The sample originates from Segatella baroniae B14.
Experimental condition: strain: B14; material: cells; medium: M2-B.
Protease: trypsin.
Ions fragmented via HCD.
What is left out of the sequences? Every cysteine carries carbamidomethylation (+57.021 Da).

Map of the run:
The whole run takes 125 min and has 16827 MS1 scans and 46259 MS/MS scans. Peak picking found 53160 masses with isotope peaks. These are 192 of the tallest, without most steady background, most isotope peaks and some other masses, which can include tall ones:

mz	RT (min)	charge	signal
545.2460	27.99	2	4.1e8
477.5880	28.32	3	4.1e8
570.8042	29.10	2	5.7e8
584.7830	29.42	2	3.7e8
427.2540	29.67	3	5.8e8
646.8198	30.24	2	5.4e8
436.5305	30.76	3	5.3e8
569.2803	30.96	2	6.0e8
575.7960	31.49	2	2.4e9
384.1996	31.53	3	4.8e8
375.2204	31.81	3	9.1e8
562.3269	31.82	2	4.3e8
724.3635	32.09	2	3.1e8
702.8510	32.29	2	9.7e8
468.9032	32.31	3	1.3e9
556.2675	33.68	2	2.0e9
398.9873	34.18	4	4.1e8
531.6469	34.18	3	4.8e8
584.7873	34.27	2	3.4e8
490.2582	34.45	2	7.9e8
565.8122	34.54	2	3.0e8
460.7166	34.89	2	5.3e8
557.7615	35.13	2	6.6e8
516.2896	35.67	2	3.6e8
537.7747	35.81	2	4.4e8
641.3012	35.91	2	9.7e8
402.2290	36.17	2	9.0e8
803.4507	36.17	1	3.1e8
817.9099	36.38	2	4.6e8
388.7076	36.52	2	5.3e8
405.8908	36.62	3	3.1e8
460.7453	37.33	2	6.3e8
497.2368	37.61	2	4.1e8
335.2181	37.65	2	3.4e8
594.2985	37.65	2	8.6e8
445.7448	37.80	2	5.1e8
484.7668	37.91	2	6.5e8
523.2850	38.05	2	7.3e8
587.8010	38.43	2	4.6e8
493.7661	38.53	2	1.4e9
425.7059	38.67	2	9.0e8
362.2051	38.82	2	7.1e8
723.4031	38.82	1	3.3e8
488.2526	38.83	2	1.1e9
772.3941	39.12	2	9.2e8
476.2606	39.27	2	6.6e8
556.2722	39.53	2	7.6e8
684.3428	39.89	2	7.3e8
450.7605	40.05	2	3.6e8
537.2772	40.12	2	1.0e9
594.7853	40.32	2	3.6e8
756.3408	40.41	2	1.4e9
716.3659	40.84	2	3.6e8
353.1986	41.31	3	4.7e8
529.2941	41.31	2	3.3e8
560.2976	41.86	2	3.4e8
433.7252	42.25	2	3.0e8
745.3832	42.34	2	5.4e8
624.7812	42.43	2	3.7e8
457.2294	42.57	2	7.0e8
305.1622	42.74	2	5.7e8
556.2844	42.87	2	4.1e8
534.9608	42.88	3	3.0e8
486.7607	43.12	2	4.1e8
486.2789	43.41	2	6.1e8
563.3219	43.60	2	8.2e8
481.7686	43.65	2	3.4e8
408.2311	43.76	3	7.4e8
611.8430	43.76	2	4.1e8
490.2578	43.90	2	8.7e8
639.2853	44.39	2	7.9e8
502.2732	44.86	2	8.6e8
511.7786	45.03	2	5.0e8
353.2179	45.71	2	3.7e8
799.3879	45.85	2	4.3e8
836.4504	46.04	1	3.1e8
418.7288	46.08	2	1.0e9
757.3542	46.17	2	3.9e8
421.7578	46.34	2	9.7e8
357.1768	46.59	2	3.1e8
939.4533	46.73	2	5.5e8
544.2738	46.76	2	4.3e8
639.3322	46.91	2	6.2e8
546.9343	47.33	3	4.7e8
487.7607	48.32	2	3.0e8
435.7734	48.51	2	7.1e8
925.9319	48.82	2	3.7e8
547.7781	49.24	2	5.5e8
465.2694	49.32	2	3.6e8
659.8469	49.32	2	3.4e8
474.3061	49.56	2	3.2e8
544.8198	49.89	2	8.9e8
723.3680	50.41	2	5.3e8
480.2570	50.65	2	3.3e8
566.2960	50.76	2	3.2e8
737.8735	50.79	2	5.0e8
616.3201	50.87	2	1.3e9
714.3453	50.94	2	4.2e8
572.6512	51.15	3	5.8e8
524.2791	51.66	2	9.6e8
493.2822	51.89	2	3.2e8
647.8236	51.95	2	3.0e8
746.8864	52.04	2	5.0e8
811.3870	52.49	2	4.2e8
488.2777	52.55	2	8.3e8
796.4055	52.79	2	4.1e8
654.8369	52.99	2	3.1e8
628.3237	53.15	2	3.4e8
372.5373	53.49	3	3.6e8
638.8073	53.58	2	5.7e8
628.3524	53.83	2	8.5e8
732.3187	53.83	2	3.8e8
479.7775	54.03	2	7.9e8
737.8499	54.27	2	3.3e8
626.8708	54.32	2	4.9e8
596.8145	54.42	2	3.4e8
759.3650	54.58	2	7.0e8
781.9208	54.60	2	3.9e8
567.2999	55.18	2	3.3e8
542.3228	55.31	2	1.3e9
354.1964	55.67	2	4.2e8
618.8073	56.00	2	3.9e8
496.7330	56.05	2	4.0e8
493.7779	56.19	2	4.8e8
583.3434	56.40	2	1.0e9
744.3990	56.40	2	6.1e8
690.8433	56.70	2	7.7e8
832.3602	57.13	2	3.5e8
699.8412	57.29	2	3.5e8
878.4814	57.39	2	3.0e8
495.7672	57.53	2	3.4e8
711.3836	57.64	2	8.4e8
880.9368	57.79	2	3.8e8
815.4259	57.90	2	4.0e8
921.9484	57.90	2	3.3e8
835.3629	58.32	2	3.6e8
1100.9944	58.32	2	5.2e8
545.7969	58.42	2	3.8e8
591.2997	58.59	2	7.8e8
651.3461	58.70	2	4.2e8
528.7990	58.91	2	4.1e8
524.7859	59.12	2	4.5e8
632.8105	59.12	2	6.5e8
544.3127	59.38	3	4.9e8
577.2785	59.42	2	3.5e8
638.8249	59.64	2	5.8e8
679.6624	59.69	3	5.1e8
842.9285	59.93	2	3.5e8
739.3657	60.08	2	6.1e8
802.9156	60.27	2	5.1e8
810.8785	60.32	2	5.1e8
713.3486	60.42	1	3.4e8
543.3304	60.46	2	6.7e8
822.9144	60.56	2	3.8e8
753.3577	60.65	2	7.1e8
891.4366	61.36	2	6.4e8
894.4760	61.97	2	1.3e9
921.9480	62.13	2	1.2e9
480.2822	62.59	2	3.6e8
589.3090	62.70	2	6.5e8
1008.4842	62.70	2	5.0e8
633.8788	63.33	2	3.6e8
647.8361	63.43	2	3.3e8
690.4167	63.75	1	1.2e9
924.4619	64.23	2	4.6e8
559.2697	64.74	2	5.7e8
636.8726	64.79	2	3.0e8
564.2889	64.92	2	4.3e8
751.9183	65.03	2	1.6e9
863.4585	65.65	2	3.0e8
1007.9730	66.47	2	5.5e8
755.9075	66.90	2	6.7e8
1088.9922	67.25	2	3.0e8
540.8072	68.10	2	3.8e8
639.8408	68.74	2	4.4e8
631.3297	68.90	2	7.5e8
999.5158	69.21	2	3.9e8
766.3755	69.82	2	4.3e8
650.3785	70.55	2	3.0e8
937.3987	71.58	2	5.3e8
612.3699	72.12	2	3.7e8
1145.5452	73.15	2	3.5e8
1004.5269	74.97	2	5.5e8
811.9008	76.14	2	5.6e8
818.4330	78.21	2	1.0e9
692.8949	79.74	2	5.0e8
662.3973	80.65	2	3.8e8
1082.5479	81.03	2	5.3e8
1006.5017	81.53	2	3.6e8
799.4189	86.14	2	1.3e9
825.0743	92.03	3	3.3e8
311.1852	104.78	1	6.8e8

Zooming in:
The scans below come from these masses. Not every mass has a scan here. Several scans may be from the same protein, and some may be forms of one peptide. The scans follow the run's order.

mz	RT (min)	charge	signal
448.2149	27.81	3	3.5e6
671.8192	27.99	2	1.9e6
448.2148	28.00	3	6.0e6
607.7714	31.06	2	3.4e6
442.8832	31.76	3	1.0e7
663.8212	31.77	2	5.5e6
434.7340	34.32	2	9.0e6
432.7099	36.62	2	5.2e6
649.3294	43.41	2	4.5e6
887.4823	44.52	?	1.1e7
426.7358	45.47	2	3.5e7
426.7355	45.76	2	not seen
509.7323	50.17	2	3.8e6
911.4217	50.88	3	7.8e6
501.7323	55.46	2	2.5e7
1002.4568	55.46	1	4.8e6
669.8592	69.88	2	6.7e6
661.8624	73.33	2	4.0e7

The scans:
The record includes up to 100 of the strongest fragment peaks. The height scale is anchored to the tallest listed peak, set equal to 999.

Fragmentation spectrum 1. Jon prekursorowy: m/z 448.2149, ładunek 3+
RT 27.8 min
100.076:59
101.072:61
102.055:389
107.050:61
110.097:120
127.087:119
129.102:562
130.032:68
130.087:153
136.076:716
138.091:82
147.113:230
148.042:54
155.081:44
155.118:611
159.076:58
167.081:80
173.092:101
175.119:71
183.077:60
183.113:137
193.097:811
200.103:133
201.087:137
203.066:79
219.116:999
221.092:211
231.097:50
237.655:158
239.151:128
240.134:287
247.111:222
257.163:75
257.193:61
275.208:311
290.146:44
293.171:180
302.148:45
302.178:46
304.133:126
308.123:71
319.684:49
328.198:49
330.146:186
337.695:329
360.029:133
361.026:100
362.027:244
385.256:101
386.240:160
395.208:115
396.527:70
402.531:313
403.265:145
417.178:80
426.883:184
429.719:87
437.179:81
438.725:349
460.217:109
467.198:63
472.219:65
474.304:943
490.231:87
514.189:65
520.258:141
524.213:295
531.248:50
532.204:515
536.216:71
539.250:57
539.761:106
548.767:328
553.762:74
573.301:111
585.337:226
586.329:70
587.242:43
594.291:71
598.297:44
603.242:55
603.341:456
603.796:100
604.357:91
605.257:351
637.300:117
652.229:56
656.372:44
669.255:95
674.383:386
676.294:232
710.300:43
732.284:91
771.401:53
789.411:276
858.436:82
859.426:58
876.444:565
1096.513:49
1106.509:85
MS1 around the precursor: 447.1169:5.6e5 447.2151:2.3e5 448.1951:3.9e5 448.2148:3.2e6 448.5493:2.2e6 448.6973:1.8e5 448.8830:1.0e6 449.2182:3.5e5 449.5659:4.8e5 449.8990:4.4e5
Explained peaks: 147.11: y1+ +K; 275.21: y2+ +K; 403.27: y3+ +Q; 474.30: y4+ +A; 237.66: y4++; 603.34: y5+ +E; 302.18: y5++; 674.38: y6+ +A; 337.70: y6++; 789.41: y7+ +D; 395.21: y7++; 876.44: y8+ +S; 438.73: y8++; 520.26: y9++ +Y; 548.77: y10++ +G; 598.30: y11++ +V; 247.11: b2+ +M[+15.9949]V; 304.13: b3+ +G; 467.20: b4+ +Y; 669.26: b6+ +SD; 129.10: y1-H2O+; 130.09: y1-NH3+; 385.26: y3-H2O+; 386.24: y3-NH3+; 585.34: y5-H2O+; 293.17: y5-H2O++; 656.37: y6-H2O+; 771.40: y7-H2O+; 858.44: y8-H2O+; 429.72: y8-H2O++; 539.76: y10-H2O++; 183.11: b2-CH4SO+; 240.13: b3-CH4SO+; 490.23: b5-CH4SO+; 536.22: b5-H2O+; 605.26: b6-CH4SO+; 676.29: b7-CH4SO+; 219.12: a2+; 426.88: p-CH4SO+++; 173.09: int. AE-CO; 183.08: int. AE-H2O; 193.10: int. GY-CO; 200.10: int. AQ; 201.09: int. AE; 203.07: int. SD; 221.09: int. GY; 257.16: int. QK; 308.12: int. GYS; 328.20: int. AQK; 101.07: imm Q; 102.06: imm E; 136.08: imm Y
Best hit: M[+15.9949]VGYSDAEAQKK
Confidence in the match: very high, 99%

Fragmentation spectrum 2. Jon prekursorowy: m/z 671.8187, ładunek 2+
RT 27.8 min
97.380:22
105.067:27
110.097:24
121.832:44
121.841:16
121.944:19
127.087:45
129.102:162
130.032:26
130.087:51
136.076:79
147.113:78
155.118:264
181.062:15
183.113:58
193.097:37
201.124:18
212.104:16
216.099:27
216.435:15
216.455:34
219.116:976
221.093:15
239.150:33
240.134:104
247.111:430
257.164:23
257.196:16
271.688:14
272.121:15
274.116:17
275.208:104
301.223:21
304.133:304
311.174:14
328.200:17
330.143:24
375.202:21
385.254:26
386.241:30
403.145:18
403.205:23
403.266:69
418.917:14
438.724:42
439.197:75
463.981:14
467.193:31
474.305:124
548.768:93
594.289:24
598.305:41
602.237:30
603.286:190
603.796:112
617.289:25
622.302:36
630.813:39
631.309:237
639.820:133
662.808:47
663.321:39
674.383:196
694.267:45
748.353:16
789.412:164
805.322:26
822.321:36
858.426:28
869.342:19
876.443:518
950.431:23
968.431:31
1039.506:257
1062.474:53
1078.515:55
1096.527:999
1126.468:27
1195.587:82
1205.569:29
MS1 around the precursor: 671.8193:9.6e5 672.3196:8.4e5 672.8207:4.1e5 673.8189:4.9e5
Same neutral mass as scan 1, at another charge and at about the same time. Recurring here: that scan's y3+, y4+, y6+, y7+, y8+, y8++, y10++ and y11++.
Explained peaks: 147.11: y1+ +K; 275.21: y2+ +K; 403.27: y3+ +Q; 474.31: y4+ +A; 674.38: y6+ +AE; 789.41: y7+ +D; 876.44: y8+ +S; 438.72: y8++; 1039.51: y9+ +Y; 1096.53: y10+ +G; 548.77: y10++; 1195.59: y11+ +V; 598.31: y11++; 247.11: b2+ +M[+15.9949]V; 304.13: b3+ +G; 467.19: b4+ +Y; 869.34: b8+; 129.10: y1-H2O+; 130.09: y1-NH3+; 257.20: y2-H2O+; 385.25: y3-H2O+; 386.24: y3-NH3+; 858.43: y8-H2O+; 1078.52: y10-H2O+; 183.11: b2-CH4SO+; 240.13: b3-CH4SO+; 219.12: a2+; 639.82: p-CH4SO++; 662.81: p-H2O++; 193.10: int. GY-CO; 221.09: int. GY; 328.20: int. AQK; 403.15: int. SDAE; 136.08: imm Y
Best hit: M[+15.9949]VGYSDAEAQKK
Confidence in the match: very high, 99%

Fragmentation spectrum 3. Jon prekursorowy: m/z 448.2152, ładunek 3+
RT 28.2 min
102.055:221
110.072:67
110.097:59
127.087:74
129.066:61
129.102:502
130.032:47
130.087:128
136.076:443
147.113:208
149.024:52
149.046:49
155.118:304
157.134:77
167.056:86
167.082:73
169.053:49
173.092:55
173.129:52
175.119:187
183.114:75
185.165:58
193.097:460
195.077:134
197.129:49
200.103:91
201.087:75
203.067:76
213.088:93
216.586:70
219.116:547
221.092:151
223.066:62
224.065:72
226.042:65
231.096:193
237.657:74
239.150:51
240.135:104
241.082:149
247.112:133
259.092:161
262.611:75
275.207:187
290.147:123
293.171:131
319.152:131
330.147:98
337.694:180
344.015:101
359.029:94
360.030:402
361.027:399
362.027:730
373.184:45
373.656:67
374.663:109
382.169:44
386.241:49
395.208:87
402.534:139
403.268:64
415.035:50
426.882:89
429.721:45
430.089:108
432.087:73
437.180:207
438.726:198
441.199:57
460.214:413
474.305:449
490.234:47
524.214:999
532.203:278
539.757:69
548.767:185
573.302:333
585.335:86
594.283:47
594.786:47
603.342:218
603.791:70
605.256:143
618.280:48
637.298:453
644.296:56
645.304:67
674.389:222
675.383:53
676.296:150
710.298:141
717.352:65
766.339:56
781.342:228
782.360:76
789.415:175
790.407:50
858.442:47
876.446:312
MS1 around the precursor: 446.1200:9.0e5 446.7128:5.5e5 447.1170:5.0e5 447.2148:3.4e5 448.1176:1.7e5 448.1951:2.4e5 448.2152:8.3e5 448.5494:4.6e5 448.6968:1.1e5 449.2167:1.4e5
The same precursor as scan 1 and at about the same time. Shared peaks include scan 1's y5+, y6+, y6++, y7+, y7++, y8+, y8++ and y10++.
Explained peaks: 147.11: y1+ +K; 275.21: y2+ +K; 403.27: y3+ +Q; 474.31: y4+ +A; 237.66: y4++; 603.34: y5+ +E; 674.39: y6+ +A; 337.69: y6++; 789.42: y7+ +D; 395.21: y7++; 876.45: y8+ +S; 438.73: y8++; 548.77: y10++ +GY; 247.11: b2+ +M[+15.9949]V; 129.10: y1-H2O+; 130.09: y1-NH3+; 386.24: y3-NH3+; 585.34: y5-H2O+; 293.17: y5-H2O++; 858.44: y8-H2O+; 429.72: y8-H2O++; 539.76: y10-H2O++; 183.11: b2-CH4SO+; 240.14: b3-CH4SO+; 490.23: b5-CH4SO+; 605.26: b6-CH4SO+; 676.30: b7-CH4SO+; 219.12: a2+; 426.88: p-CH4SO+++; 102.06: imm E; 136.08: imm Y
Best hit: M[+15.9949]VGYSDAEAQKK
Confidence in the match: very high, 99%
Likely also present: EELSM[+15.9949]DR, charge 2, m/z 448.19; its peaks: 175.12: y1+; 259.09: b2+; 290.15: y2+; 437.18: y3+; 524.21: y4+; 637.30: y5+; 766.34: y6+

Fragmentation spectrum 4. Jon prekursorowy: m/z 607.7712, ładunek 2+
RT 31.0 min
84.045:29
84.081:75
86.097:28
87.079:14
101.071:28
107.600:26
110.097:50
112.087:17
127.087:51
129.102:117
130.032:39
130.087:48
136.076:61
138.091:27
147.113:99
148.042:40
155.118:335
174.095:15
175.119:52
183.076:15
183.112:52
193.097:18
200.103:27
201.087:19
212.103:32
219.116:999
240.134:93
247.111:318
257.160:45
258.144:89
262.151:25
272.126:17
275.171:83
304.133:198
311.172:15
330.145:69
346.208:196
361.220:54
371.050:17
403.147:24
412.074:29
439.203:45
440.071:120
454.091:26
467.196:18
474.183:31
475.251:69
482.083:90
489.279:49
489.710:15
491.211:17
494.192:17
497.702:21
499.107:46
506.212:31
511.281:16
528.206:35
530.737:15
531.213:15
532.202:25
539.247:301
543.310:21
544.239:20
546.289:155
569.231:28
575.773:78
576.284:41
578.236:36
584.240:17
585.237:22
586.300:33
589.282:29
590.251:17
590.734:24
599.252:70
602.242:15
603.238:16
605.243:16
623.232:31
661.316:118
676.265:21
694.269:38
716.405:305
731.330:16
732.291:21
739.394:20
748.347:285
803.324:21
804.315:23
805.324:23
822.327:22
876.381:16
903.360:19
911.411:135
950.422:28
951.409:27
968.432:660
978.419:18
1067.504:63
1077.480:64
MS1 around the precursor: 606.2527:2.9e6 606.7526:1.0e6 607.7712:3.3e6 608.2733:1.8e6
Compared with scan 2, this peptide measures about 128.10 Da lighter. Shared peaks include that scan's b2+, b3+, b4+ and y1+. Moved by the same mass: scan 2's y3+ to 275.17 (y2+ here), y4+ to 346.21 (y3+ here), y6+ to 546.29 (y5+ here), y7+ to 661.32 (y6+ here), y8+ to 748.35 (y7+ here).
Explained peaks: 147.11: y1+ +K; 275.17: y2+ +Q; 346.21: y3+ +A; 475.25: y4+ +E; 546.29: y5+ +A; 661.32: y6+ +D; 748.35: y7+ +S; 911.41: y8+ +Y; 968.43: y9+ +G; 1067.50: y10+ +V; 247.11: b2+ +M[+15.9949]V; 304.13: b3+ +G; 467.20: b4+ +Y; 129.10: y1-H2O+; 130.09: y1-NH3+; 257.16: y2-H2O+; 258.14: y2-NH3+; 950.42: y9-H2O+; 951.41: y9-NH3+; 183.11: b2-CH4SO+; 240.13: b3-CH4SO+; 219.12: a2+; 439.20: a4+; 575.77: p-CH4SO++; 599.25: p-NH3++; 183.08: int. AE-H2O; 200.10: int. AQ; 201.09: int. AE; 272.13: int. AEA; 403.15: int. SDAE; 84.05: imm E-H2O; 84.08: imm K-NH3; 101.07: imm Q; 136.08: imm Y
Best hit: M[+15.9949]VGYSDAEAQK
Confidence in the match: very high, 99%

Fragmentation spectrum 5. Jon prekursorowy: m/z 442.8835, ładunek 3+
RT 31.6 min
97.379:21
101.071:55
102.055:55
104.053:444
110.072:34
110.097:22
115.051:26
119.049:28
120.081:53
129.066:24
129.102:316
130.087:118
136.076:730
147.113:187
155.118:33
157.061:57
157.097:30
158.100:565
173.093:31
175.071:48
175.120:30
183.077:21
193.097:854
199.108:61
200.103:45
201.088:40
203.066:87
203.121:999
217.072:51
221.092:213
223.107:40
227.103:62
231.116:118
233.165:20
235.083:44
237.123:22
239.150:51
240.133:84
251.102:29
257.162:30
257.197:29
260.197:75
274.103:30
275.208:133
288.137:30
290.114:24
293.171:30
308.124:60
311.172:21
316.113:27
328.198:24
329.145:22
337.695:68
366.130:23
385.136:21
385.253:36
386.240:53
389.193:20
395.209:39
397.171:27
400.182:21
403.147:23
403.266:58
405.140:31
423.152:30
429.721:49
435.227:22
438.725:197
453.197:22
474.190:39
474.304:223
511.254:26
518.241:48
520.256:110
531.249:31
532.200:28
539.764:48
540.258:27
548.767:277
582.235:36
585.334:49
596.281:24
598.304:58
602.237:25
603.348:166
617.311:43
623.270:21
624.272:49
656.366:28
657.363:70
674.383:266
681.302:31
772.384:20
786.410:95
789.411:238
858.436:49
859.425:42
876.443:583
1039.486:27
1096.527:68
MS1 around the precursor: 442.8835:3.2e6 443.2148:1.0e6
Against scan 2, the neutral mass is about 15.99 Da lighter. Shared peaks include that scan's y4+, y6+, y7+, y8+, y8++, y10+, y10++ and y11++. Moved by the same mass: that scan's b2+ to 231.12, b3+ to 288.14.
Explained peaks: 147.11: y1+ +K; 275.21: y2+ +K; 403.27: y3+ +Q; 474.30: y4+ +A; 603.35: y5+ +E; 674.38: y6+ +A; 337.70: y6++; 789.41: y7+ +D; 395.21: y7++; 876.44: y8+ +S; 438.73: y8++; 520.26: y9++ +Y; 1096.53: y10+ +G; 548.77: y10++; 598.30: y11++ +V; 231.12: b2+ +MV; 288.14: b3+ +G; 129.10: y1-H2O+; 130.09: y1-NH3+; 257.20: y2-H2O+; 385.25: y3-H2O+; 386.24: y3-NH3+; 585.33: y5-H2O+; 293.17: y5-H2O++; 657.36: y6-NH3+; 772.38: y7-NH3+; 858.44: y8-H2O+; 429.72: y8-H2O++; 511.25: y9-H2O++; 539.76: y10-H2O++; 540.26: y10-NH3++; 203.12: a2+; 157.10: int. VG; 173.09: int. AE-CO; 175.07: int. SD-CO; 183.08: int. AE-H2O; 193.10: int. GY-CO; 200.10: int. AQ; 201.09: int. AE; 203.07: int. SD; 221.09: int. GY; 223.11: int. YS-CO; 251.10: int. YS; 257.16: int. QK; 274.10: int. SDA; 290.11: int. GYS-H2O; 308.12: int. GYS; 316.11: int. DAE; 328.20: int. AQK; 329.15: int. EAQ; 366.13: int. YSD; 400.18: int. AEAQ; 403.15: int. SDAE; 423.15: int. GYSD; 101.07: imm Q; 102.06: imm E; 104.05: imm M; 136.08: imm Y
Best hit: MVGYSDAEAQKK
Confidence in the match: very high, 99%

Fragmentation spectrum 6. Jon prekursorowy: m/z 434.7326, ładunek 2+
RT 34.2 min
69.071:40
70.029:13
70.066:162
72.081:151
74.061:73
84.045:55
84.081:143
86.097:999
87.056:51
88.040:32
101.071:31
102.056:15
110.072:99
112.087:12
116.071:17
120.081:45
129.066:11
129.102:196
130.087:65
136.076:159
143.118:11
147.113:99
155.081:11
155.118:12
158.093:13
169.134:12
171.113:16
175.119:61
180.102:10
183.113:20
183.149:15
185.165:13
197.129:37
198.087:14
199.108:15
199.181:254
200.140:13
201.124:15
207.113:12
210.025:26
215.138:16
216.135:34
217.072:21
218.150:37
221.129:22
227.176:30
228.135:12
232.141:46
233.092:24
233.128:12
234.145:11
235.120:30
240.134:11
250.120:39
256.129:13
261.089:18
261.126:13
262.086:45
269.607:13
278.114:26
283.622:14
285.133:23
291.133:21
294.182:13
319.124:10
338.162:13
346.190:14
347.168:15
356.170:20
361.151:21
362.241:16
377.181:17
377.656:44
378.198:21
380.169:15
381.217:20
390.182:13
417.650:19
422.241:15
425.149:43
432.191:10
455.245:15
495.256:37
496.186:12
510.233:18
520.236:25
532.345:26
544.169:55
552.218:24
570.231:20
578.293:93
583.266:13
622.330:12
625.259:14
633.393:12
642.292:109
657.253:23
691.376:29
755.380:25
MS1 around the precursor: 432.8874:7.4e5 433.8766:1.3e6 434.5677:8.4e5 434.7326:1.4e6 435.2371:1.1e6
Explained peaks: 147.11: y1+ +K; 218.15: y2+ +A; 381.22: y3+ +Y; 495.26: y4+ +N; 642.29: y5+ +M[+15.9949]; 755.38: y6+ +I; 378.20: y6++; 227.18: b2+ +LI; 129.10: y1-H2O+; 130.09: y1-NH3+; 200.14: y2-H2O+; 201.12: y2-NH3+; 578.29: y5-CH4SO+; 625.26: y5-NH3+; 691.38: y6-CH4SO+; 346.19: y6-CH4SO++; 199.18: a2+; 250.12: int. NY-CO; 261.13: int. IM[+15.9949]; 262.09: int. M[+15.9949]N; 278.11: int. NY; 425.15: int. M[+15.9949]NY; 496.19: int. M[+15.9949]NYA; 84.08: imm K-NH3; 86.10: imm L/I; 87.06: imm N; 136.08: imm Y
Best hit: LIM[+15.9949]NYAK
Confidence in the match: very high, 99%

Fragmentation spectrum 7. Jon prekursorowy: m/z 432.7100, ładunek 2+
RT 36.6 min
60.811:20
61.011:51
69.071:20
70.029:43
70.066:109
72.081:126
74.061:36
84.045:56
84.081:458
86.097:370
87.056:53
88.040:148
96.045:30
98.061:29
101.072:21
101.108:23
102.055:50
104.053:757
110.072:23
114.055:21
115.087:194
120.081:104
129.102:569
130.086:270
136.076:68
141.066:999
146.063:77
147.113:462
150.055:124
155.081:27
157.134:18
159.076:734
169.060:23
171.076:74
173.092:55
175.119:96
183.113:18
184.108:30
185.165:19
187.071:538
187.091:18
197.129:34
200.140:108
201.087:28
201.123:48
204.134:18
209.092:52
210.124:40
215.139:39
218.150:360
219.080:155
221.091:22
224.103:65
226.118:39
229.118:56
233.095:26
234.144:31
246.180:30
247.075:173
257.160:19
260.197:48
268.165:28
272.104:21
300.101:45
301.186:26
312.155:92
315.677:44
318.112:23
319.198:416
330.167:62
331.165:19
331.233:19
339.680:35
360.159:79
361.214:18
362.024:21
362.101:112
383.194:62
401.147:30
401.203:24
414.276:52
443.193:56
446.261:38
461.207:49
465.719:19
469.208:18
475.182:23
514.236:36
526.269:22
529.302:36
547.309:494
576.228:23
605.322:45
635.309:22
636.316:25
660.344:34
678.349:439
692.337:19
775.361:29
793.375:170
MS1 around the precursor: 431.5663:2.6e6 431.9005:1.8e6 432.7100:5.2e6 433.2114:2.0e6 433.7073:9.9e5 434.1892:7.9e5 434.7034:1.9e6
Explained peaks: 147.11: y1+ +K; 218.15: y2+ +A; 319.20: y3+ +T; 547.31: y5+ +DL; 678.35: y6+ +M; 339.68: y6++; 793.38: y7+ +D; 187.07: b2+ +AD; 318.11: b3+ +M; 129.10: y1-H2O+; 130.09: y1-NH3+; 200.14: y2-H2O+; 201.12: y2-NH3+; 301.19: y3-H2O+; 414.28: y4-H2O+; 529.30: y5-H2O+; 660.34: y6-H2O+; 331.17: y6-NH3++; 775.36: y7-H2O+; 169.06: b2-H2O+; 300.10: b3-H2O+; 159.08: a2+; 155.08: int. TA-H2O; 173.09: int. TA; 197.13: int. LT-H2O; 215.14: int. LT; 219.08: int. DM-CO; 229.12: int. DL; 247.08: int. DM; 312.16: int. DLT-H2O; 330.17: int. DLT; 360.16: int. MDL; 362.10: int. DMD; 401.20: int. DLTA; 461.21: int. MDLT; 475.18: int. DMDL; 74.06: imm T; 84.08: imm K-NH3; 86.10: imm L/I; 88.04: imm D; 101.11: imm K; 104.05: imm M
Best hit: ADMDLTAK
Confidence in the match: very high, 99%

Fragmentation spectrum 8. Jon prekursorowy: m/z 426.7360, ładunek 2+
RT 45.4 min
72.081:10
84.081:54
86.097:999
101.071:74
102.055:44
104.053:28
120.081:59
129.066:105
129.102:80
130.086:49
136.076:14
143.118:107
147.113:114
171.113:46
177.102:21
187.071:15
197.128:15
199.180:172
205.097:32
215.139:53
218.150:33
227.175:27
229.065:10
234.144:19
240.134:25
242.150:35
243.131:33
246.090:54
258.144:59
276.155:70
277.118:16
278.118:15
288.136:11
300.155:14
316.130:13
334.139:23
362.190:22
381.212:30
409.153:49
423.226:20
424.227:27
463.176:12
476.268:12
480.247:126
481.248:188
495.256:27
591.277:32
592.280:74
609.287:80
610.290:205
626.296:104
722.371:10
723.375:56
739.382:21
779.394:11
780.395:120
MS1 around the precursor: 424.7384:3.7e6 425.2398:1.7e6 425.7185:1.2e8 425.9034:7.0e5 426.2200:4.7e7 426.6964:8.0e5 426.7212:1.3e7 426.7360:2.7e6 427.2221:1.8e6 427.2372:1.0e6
Against scan 6, the neutral mass is about 15.99 Da lighter. Shared peaks include scan 6's b2+, y1+, y2+, y3+ and y4+. Moved by the same mass: scan 6's y5+ to 626.30, y6+ to 739.38.
Explained peaks: 147.11: y1+ +K; 218.15: y2+ +A; 381.21: y3+ +Y; 495.26: y4+ +N; 626.30: y5+ +M; 739.38: y6+ +I; 227.18: b2+ +LI; 129.10: y1-H2O+; 130.09: y1-NH3+; 199.18: a2+; 246.09: int. MN; 409.15: int. MNY; 84.08: imm K-NH3; 86.10: imm L/I; 104.05: imm M; 136.08: imm Y
Best hit: LIMNYAK
Confidence in the match: very high, 99%
Likely also present: AGLEGFEK, charge 2, m/z 425.72; its peaks: 129.07: b2+; 242.15: b3+; 276.16: y2+; 423.23: y3+; 480.25: y4+; 609.29: y5+; 722.37: y6+; 779.39: y7+

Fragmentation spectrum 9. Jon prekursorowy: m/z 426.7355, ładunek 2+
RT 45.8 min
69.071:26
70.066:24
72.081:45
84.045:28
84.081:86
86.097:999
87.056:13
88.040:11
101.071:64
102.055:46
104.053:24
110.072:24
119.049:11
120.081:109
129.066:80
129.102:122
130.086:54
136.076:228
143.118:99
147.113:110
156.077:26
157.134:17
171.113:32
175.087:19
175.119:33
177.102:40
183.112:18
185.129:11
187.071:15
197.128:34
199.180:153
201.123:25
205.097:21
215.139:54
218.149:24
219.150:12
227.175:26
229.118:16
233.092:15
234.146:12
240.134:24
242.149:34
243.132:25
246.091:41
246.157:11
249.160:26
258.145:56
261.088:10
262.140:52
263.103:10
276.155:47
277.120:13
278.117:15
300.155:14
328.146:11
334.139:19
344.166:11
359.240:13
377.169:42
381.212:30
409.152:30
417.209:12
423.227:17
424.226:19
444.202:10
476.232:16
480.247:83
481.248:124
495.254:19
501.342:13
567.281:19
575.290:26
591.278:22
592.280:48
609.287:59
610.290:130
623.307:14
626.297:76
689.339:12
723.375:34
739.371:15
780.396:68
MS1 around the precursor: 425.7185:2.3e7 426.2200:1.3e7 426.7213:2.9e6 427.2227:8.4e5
Same precursor as scan 8 and at about the same time. The peaks in common include that scan's b2+, y1+, y2+, y3+, y4+, y5+ and y6+.
Explained peaks: 147.11: y1+ +K; 218.15: y2+ +A; 381.21: y3+ +Y; 495.25: y4+ +N; 626.30: y5+ +M; 739.37: y6+ +I; 227.18: b2+ +LI; 129.10: y1-H2O+; 130.09: y1-NH3+; 201.12: y2-NH3+; 689.34: b6-NH3+; 199.18: a2+; 246.09: int. MN; 409.15: int. MNY; 84.08: imm K-NH3; 86.10: imm L/I; 87.06: imm N; 104.05: imm M; 136.08: imm Y
Best hit: LIMNYAK
Confidence in the match: very high, 99%

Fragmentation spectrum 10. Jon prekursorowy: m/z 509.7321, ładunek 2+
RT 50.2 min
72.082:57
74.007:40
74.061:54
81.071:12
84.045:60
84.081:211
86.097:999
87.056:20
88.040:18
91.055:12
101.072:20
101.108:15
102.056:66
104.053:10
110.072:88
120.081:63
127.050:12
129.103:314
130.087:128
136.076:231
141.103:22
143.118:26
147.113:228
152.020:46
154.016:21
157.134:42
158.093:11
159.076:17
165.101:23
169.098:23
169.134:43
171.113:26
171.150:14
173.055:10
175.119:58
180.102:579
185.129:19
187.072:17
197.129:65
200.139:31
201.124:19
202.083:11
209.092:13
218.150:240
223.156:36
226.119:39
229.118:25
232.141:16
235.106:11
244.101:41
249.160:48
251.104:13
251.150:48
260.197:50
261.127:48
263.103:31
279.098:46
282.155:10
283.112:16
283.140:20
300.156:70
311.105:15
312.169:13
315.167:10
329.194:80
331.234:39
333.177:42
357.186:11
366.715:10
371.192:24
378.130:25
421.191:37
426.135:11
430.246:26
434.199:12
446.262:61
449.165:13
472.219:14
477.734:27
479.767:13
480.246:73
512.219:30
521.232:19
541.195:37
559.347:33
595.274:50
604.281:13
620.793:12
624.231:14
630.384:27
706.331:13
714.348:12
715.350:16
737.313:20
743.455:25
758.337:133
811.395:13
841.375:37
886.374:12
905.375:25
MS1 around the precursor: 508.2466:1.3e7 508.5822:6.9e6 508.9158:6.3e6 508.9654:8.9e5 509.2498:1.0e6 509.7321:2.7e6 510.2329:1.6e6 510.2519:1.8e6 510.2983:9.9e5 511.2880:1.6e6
Explained peaks: 147.11: y1+ +K; 218.15: y2+ +A; 333.18: y3+ +D; 480.25: y4+ +F; 595.27: y5+ +D; 758.34: y6+ +Y; 905.38: y7+ +M[+15.9949]; 261.13: b2+ +LM[+15.9949]; 129.10: y1-H2O+; 130.09: y1-NH3+; 200.14: y2-H2O+; 201.12: y2-NH3+; 315.17: y3-H2O+; 841.38: y7-CH4SO+; 197.13: b2-CH4SO+; 737.31: b6-CH4SO+; 477.73: p-CH4SO++; 159.08: int. DA-CO; 187.07: int. DA; 235.11: int. DF-CO; 251.10: int. YD-CO; 263.10: int. DF; 279.10: int. YD; 283.11: int. M[+15.9949]Y-CO; 311.11: int. M[+15.9949]Y; 378.13: int. DFD; 426.14: int. M[+15.9949]YD; 449.17: int. DFDA; 541.20: int. YDFD; 84.08: imm K-NH3; 86.10: imm L/I; 88.04: imm D; 101.11: imm K; 104.05: imm M; 120.08: imm F; 136.08: imm Y
Best hit: LM[+15.9949]YDFDAK
Confidence in the match: very high, 99%

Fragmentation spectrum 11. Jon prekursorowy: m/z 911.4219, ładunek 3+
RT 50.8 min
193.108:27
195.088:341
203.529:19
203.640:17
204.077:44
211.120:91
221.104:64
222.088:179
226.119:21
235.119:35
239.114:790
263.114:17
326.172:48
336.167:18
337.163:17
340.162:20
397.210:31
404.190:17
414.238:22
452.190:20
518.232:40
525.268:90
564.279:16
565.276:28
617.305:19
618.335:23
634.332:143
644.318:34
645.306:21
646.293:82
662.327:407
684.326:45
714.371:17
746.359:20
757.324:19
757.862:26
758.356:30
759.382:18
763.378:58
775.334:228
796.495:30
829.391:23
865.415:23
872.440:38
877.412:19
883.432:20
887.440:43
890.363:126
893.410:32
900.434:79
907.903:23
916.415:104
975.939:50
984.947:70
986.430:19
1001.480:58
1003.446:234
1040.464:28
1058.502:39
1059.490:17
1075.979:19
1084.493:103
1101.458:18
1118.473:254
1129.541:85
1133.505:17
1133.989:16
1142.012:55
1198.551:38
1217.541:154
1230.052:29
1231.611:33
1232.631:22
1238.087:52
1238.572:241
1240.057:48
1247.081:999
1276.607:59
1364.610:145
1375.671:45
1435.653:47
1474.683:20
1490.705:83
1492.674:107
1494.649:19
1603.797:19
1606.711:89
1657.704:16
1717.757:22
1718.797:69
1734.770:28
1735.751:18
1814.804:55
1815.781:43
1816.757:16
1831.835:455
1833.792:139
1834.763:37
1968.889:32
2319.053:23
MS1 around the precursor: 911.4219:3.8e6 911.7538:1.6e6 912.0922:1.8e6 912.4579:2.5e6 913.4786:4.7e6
Explained peaks: 404.19: y3+ +NDR; 518.23: y4+ +N; 646.29: y5+ +Q; 775.33: y6+ +E; 890.36: y7+ +D; 1003.45: y8+ +L; 1118.47: y9+ +D; 1217.54: y10+ +V; 1364.61: y11+ +F; 1435.65: y12+ +A; 1492.67: y13+ +G; 1606.71: y14+ +N; 1734.77: y15+ +Q; 1831.84: y16+ +P; 916.42: y16++; 1968.89: y17+ +H; 984.95: y17++; 1084.49: y19++ +AQ; 1142.01: y20++ +D; 1198.55: y21++ +L; 1247.08: y22++ +P; 877.41: y23+++ +H; 239.11: b2+ +TH; 336.17: b3+ +P; 564.28: b5+ +LD; 763.38: b7+ +AQ; 900.43: b8+ +H; 684.33: b13++; 757.86: b14++ +F; 757.32: y6-H2O+; 1717.76: y15-NH3+; 1814.80: y16-NH3+; 907.90: y16-NH3++; 975.94: y17-H2O++; 1040.46: y18-NH3++; 1075.98: y19-NH3++; 1238.57: y22-NH3++; 221.10: b2-H2O+; 617.31: b6-H2O+; 211.12: a2+; 872.44: a8+; 226.12: int. PQ; 235.12: int. HP; 326.17: int. PLD; 337.16: int. AQH; 340.16: int. PQN; 397.21: int. PLDA; 452.19: int. DAQH; 525.27: int. PLDAQ; 662.33: int. PLDAQH
Best hit: THPLDAQHPQNGAFVDLDEQNNDR selected as M+1
Confidence in the match: very high, 99%

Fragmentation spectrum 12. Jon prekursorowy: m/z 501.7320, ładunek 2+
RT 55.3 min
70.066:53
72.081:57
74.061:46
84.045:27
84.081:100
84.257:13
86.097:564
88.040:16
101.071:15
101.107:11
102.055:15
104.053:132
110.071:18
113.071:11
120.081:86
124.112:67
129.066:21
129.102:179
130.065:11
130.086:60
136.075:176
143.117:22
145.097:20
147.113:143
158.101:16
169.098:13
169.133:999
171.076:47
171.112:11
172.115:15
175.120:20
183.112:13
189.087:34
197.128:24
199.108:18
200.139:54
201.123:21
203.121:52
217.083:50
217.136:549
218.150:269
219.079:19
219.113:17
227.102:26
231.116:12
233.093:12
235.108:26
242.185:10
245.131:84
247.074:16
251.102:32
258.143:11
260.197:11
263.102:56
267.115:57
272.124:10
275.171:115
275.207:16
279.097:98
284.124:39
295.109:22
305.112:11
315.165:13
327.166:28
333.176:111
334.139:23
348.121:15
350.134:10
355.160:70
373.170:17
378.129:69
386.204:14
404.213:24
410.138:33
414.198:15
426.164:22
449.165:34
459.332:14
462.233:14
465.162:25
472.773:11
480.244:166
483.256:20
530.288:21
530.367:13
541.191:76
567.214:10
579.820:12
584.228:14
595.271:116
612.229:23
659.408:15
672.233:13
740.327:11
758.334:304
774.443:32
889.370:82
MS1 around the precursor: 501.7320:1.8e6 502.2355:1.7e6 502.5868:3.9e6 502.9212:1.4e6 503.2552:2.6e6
Compared with scan 10, this peptide measures about 16.00 Da lighter. Shared peaks include scan 10's y1+, y2+, y3+, y4+, y5+ and y6+. Shifted by that mass: scan 10's b2+ to 245.13, y7+ to 889.37.
Explained peaks: 147.11: y1+ +K; 218.15: y2+ +A; 333.18: y3+ +D; 480.24: y4+ +F; 595.27: y5+ +D; 758.33: y6+ +Y; 889.37: y7+ +M; 245.13: b2+ +LM; 129.10: y1-H2O+; 130.09: y1-NH3+; 200.14: y2-H2O+; 201.12: y2-NH3+; 315.17: y3-H2O+; 462.23: y4-H2O+; 740.33: y6-H2O+; 217.14: a2+; 235.11: int. DF-CO; 251.10: int. YD-CO; 263.10: int. DF; 267.12: int. MY-CO; 279.10: int. YD; 295.11: int. MY; 334.14: int. FDA; 378.13: int. DFD; 410.14: int. MYD; 426.16: int. YDF; 449.17: int. DFDA; 541.19: int. YDFD; 84.08: imm K-NH3; 86.10: imm L/I; 88.04: imm D; 101.11: imm K; 104.05: imm M; 120.08: imm F; 136.08: imm Y
Best hit: LMYDFDAK
Confidence in the match: very high, 99%
Likely also present: TDMVDGLDEAALKK, charge 3, m/z 502.59; its peaks: 217.08: b2+; 275.21: y2+; 348.12: b3+; 459.33: y4+; 530.37: y5+; 659.41: y6+

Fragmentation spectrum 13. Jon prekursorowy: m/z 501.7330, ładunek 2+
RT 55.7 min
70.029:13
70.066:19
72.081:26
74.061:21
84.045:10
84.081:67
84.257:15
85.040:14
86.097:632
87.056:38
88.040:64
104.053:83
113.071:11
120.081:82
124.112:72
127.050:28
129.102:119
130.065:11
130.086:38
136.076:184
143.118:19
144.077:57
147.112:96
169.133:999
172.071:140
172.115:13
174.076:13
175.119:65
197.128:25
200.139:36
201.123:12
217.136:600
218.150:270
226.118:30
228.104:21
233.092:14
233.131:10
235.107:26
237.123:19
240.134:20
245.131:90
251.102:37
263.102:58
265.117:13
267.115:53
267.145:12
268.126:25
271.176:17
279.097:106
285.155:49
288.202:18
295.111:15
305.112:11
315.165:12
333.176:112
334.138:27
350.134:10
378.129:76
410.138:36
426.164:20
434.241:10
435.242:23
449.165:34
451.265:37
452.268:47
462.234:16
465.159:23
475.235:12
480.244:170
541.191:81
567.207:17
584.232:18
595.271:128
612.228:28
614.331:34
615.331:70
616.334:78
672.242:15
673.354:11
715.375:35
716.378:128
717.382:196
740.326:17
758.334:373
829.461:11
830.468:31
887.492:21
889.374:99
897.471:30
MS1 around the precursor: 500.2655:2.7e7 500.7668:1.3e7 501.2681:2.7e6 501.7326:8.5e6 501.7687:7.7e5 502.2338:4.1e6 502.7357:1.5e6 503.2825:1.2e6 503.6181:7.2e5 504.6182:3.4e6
The same precursor as scan 12 and at about the same time. Shared peaks include that scan's b2+, y1+, y2+, y3+, y4+, y5+, y6+ and y7+.
Explained peaks: 147.11: y1+ +K; 218.15: y2+ +A; 333.18: y3+ +D; 480.24: y4+ +F; 595.27: y5+ +D; 758.33: y6+ +Y; 889.37: y7+ +M; 245.13: b2+ +LM; 129.10: y1-H2O+; 130.09: y1-NH3+; 200.14: y2-H2O+; 201.12: y2-NH3+; 315.17: y3-H2O+; 462.23: y4-H2O+; 740.33: y6-H2O+; 217.14: a2+; 235.11: int. DF-CO; 251.10: int. YD-CO; 263.10: int. DF; 267.12: int. MY-CO; 279.10: int. YD; 295.11: int. MY; 334.14: int. FDA; 378.13: int. DFD; 410.14: int. MYD; 426.16: int. YDF; 449.17: int. DFDA; 541.19: int. YDFD; 84.08: imm K-NH3; 86.10: imm L/I; 88.04: imm D; 104.05: imm M; 120.08: imm F; 136.08: imm Y
Best hit: LMYDFDAK
Confidence in the match: very high, 99%
Likely also present: NGLTYYIR, charge 2, m/z 500.27; its peaks: 172.07: b2+; 175.12: y1+; 285.16: b3+; 288.20: y2+; 451.27: y3+; 614.33: y4+; 715.38: y5+

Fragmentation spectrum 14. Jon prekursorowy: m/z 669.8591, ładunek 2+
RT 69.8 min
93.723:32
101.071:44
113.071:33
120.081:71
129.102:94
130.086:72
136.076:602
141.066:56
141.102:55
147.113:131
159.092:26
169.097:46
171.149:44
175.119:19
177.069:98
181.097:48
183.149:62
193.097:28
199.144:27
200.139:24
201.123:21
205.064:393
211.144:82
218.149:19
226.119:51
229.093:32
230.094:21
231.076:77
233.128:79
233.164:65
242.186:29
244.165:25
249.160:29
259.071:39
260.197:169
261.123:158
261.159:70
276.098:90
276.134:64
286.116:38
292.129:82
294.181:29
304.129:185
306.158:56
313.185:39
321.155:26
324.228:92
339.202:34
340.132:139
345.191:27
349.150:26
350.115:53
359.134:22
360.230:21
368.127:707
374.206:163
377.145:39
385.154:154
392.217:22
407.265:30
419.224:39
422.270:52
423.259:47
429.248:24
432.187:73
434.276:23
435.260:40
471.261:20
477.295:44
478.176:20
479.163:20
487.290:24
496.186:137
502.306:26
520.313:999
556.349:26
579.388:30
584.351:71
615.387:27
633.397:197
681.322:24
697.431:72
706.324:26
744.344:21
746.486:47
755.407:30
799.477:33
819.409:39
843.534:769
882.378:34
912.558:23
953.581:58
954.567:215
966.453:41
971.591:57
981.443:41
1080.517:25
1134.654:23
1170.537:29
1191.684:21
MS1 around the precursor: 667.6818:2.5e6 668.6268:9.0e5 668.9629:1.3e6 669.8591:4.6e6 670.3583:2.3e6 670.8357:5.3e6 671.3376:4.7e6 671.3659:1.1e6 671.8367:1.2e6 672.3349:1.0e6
Explained peaks: 147.11: y1+ +K; 260.20: y2+ +L; 423.26: y3+ +Y; 520.31: y4+ +P; 633.40: y5+ +L; 746.49: y6+ +I; 843.53: y7+ +P; 422.27: y7++; 971.59: y8+ +Q; 1134.65: y9+ +Y; 1191.68: y10+ +G; 205.06: b2+ +M[+15.9949]G; 368.13: b3+ +Y; 496.19: b4+ +Q; 706.32: b6+ +PI; 819.41: b7+ +L; 129.10: y1-H2O+; 130.09: y1-NH3+; 242.19: y2-H2O+; 502.31: y4-H2O+; 954.57: y8-NH3+; 141.07: b2-CH4SO+; 304.13: b3-CH4SO+; 350.12: b3-H2O+; 432.19: b4-CH4SO+; 478.18: b4-H2O+; 479.16: b4-NH3+; 755.41: b7-CH4SO+; 177.07: a2+; 340.13: a3+; 183.15: int. PI-CO; 211.14: int. PI; 226.12: int. QP; 233.13: int. PY-CO; 261.12: int. PY; 292.13: int. YQ; 324.23: int. PIL; 339.20: int. QPI; 349.15: int. GYQ; 374.21: int. LPY; 487.29: int. ILPY; 697.43: int. PILPYL; 101.07: imm Q; 136.08: imm Y
Best hit: M[+15.9949]GYQPILPYLK
Confidence in the match: very high, 99%
Likely also present: LFVVDAFCGANK, charge 2, m/z 670.84; its peaks: 261.16: b2+; 360.23: b3+; 882.38: y8+; 981.44: y9+; 1080.52: b10+

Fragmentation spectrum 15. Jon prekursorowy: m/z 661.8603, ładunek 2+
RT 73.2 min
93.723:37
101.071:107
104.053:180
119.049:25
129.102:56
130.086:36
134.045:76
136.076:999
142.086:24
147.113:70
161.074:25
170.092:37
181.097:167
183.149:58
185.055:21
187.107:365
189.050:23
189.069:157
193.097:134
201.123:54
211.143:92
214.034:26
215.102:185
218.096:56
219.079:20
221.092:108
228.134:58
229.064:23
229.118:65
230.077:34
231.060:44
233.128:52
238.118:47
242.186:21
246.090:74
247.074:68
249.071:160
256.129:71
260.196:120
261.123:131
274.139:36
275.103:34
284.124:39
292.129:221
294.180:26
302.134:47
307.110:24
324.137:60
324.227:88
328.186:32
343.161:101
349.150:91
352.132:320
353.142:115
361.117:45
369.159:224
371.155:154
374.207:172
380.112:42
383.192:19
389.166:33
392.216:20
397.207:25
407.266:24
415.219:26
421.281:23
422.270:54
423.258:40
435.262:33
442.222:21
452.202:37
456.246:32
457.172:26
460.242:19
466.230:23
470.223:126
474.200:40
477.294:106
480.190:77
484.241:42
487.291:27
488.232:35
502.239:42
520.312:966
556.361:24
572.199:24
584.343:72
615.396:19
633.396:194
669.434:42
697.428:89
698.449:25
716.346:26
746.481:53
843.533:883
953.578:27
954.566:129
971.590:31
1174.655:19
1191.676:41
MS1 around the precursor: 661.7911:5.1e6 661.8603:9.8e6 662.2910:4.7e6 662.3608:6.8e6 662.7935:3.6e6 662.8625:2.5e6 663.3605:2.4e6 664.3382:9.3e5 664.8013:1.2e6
Relative to scan 14, this peptide measures about 16.00 Da lighter. Shared peaks include that scan's y3+, y4+, y5+, y6+, y7+, y7++, y8+ and y10+. Moved by the same mass: that scan's b2+ to 189.07, b3+ to 352.13, b4+ to 480.19.
Explained peaks: 147.11: y1+ +K; 260.20: y2+ +L; 423.26: y3+ +Y; 520.31: y4+ +P; 633.40: y5+ +L; 746.48: y6+ +I; 843.53: y7+ +P; 422.27: y7++; 971.59: y8+ +Q; 1191.68: y10+ +GY; 189.07: b2+ +MG; 352.13: b3+ +Y; 480.19: b4+ +Q; 129.10: y1-H2O+; 130.09: y1-NH3+; 242.19: y2-H2O+; 954.57: y8-NH3+; 1174.66: y10-NH3+; 161.07: a2+; 324.14: a3+; 183.15: int. PI-CO; 193.10: int. GY-CO; 211.14: int. PI; 221.09: int. GY; 233.13: int. PY-CO; 261.12: int. PY; 292.13: int. YQ; 324.23: int. PIL; 349.15: int. GYQ; 374.21: int. LPY; 421.28: int. PILP; 487.29: int. ILPY; 584.34: int. PILPY; 697.43: int. PILPYL; 101.07: imm Q; 104.05: imm M; 136.08: imm Y
Best hit: MGYQPILPYLK
Confidence in the match: very high, 99%
Likely also present: DVSSVLDLNMDD, charge 2, m/z 661.79; its peaks: 134.05: y1+; 215.10: b2+; 249.07: y2+; 302.13: b3+; 380.11: y3+; 389.17: b4+; 488.23: b5+; 716.35: b7+

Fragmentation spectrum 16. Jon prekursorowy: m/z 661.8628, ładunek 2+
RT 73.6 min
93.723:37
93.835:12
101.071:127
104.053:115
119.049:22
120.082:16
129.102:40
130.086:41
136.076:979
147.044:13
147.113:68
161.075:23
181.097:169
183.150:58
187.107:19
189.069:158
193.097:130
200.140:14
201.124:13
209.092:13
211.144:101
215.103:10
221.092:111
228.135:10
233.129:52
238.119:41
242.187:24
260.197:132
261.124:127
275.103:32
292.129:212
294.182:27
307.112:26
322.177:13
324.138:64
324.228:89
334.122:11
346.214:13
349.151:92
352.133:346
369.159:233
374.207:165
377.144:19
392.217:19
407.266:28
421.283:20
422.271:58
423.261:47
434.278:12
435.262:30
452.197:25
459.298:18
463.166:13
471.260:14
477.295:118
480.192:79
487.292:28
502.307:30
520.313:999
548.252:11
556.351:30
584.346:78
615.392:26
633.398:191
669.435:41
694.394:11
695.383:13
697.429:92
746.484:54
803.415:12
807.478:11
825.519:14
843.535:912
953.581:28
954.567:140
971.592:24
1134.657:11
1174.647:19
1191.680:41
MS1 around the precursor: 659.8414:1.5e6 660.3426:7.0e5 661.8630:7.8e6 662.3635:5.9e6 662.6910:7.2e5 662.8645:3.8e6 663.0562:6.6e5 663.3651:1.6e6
Same precursor as scan 15 and at about the same time. Recurring here: scan 15's y3+, y4+, y5+, y6+, y7+, y7++, y8+ and y10+.
Explained peaks: 147.11: y1+ +K; 260.20: y2+ +L; 423.26: y3+ +Y; 520.31: y4+ +P; 633.40: y5+ +L; 746.48: y6+ +I; 843.54: y7+ +P; 422.27: y7++; 971.59: y8+ +Q; 1134.66: y9+ +Y; 1191.68: y10+ +G; 189.07: b2+ +MG; 352.13: b3+ +Y; 480.19: b4+ +Q; 803.42: b7+ +PIL; 129.10: y1-H2O+; 130.09: y1-NH3+; 242.19: y2-H2O+; 502.31: y4-H2O+; 954.57: y8-NH3+; 1174.65: y10-NH3+; 334.12: b3-H2O+; 463.17: b4-NH3+; 161.08: a2+; 324.14: a3+; 452.20: a4+; 183.15: int. PI-CO; 193.10: int. GY-CO; 211.14: int. PI; 221.09: int. GY; 233.13: int. PY-CO; 261.12: int. PY; 292.13: int. YQ; 324.23: int. PIL; 349.15: int. GYQ; 374.21: int. LPY; 421.28: int. PILP; 487.29: int. ILPY; 584.35: int. PILPY; 697.43: int. PILPYL; 101.07: imm Q; 104.05: imm M; 136.08: imm Y
Best hit: MGYQPILPYLK
Confidence in the match: very high, 99%

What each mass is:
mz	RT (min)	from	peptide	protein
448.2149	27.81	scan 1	M[+15.9949]VGYSDAEAQKK	pepO
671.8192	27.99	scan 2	M[+15.9949]VGYSDAEAQKK	pepO
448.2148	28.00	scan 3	M[+15.9949]VGYSDAEAQKK	pepO
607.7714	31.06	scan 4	M[+15.9949]VGYSDAEAQK	pepO
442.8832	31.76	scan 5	MVGYSDAEAQKK	pepO
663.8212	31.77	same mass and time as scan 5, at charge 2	MVGYSDAEAQKK	pepO
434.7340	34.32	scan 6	LIM[+15.9949]NYAK	pepO
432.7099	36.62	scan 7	ADMDLTAK	pepO
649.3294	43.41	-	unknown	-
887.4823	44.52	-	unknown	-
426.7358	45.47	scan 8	LIMNYAK	pepO
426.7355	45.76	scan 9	LIMNYAK	pepO
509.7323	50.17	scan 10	LM[+15.9949]YDFDAK	pepO
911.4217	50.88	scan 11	THPLDAQHPQNGAFVDLDEQNNDR selected as M+1	pepO
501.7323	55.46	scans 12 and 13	LMYDFDAK	pepO
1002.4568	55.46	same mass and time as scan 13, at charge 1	LMYDFDAK	pepO
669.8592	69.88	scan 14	M[+15.9949]GYQPILPYLK	pepO
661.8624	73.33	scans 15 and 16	MGYQPILPYLK	pepO

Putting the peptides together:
- Scans 1, 2, 3, 4, 5, 6, 7, 8, 9, 10, 11, 12, 13, 14, 15 and 16: 7 peptides of Endopeptidase PepO (pepO, D8DUH8, Segatella baroniae). These scans cover residues 27-34, 50-73, 77-83, 111-121, 135-142 and 203-214 of its 673 residues.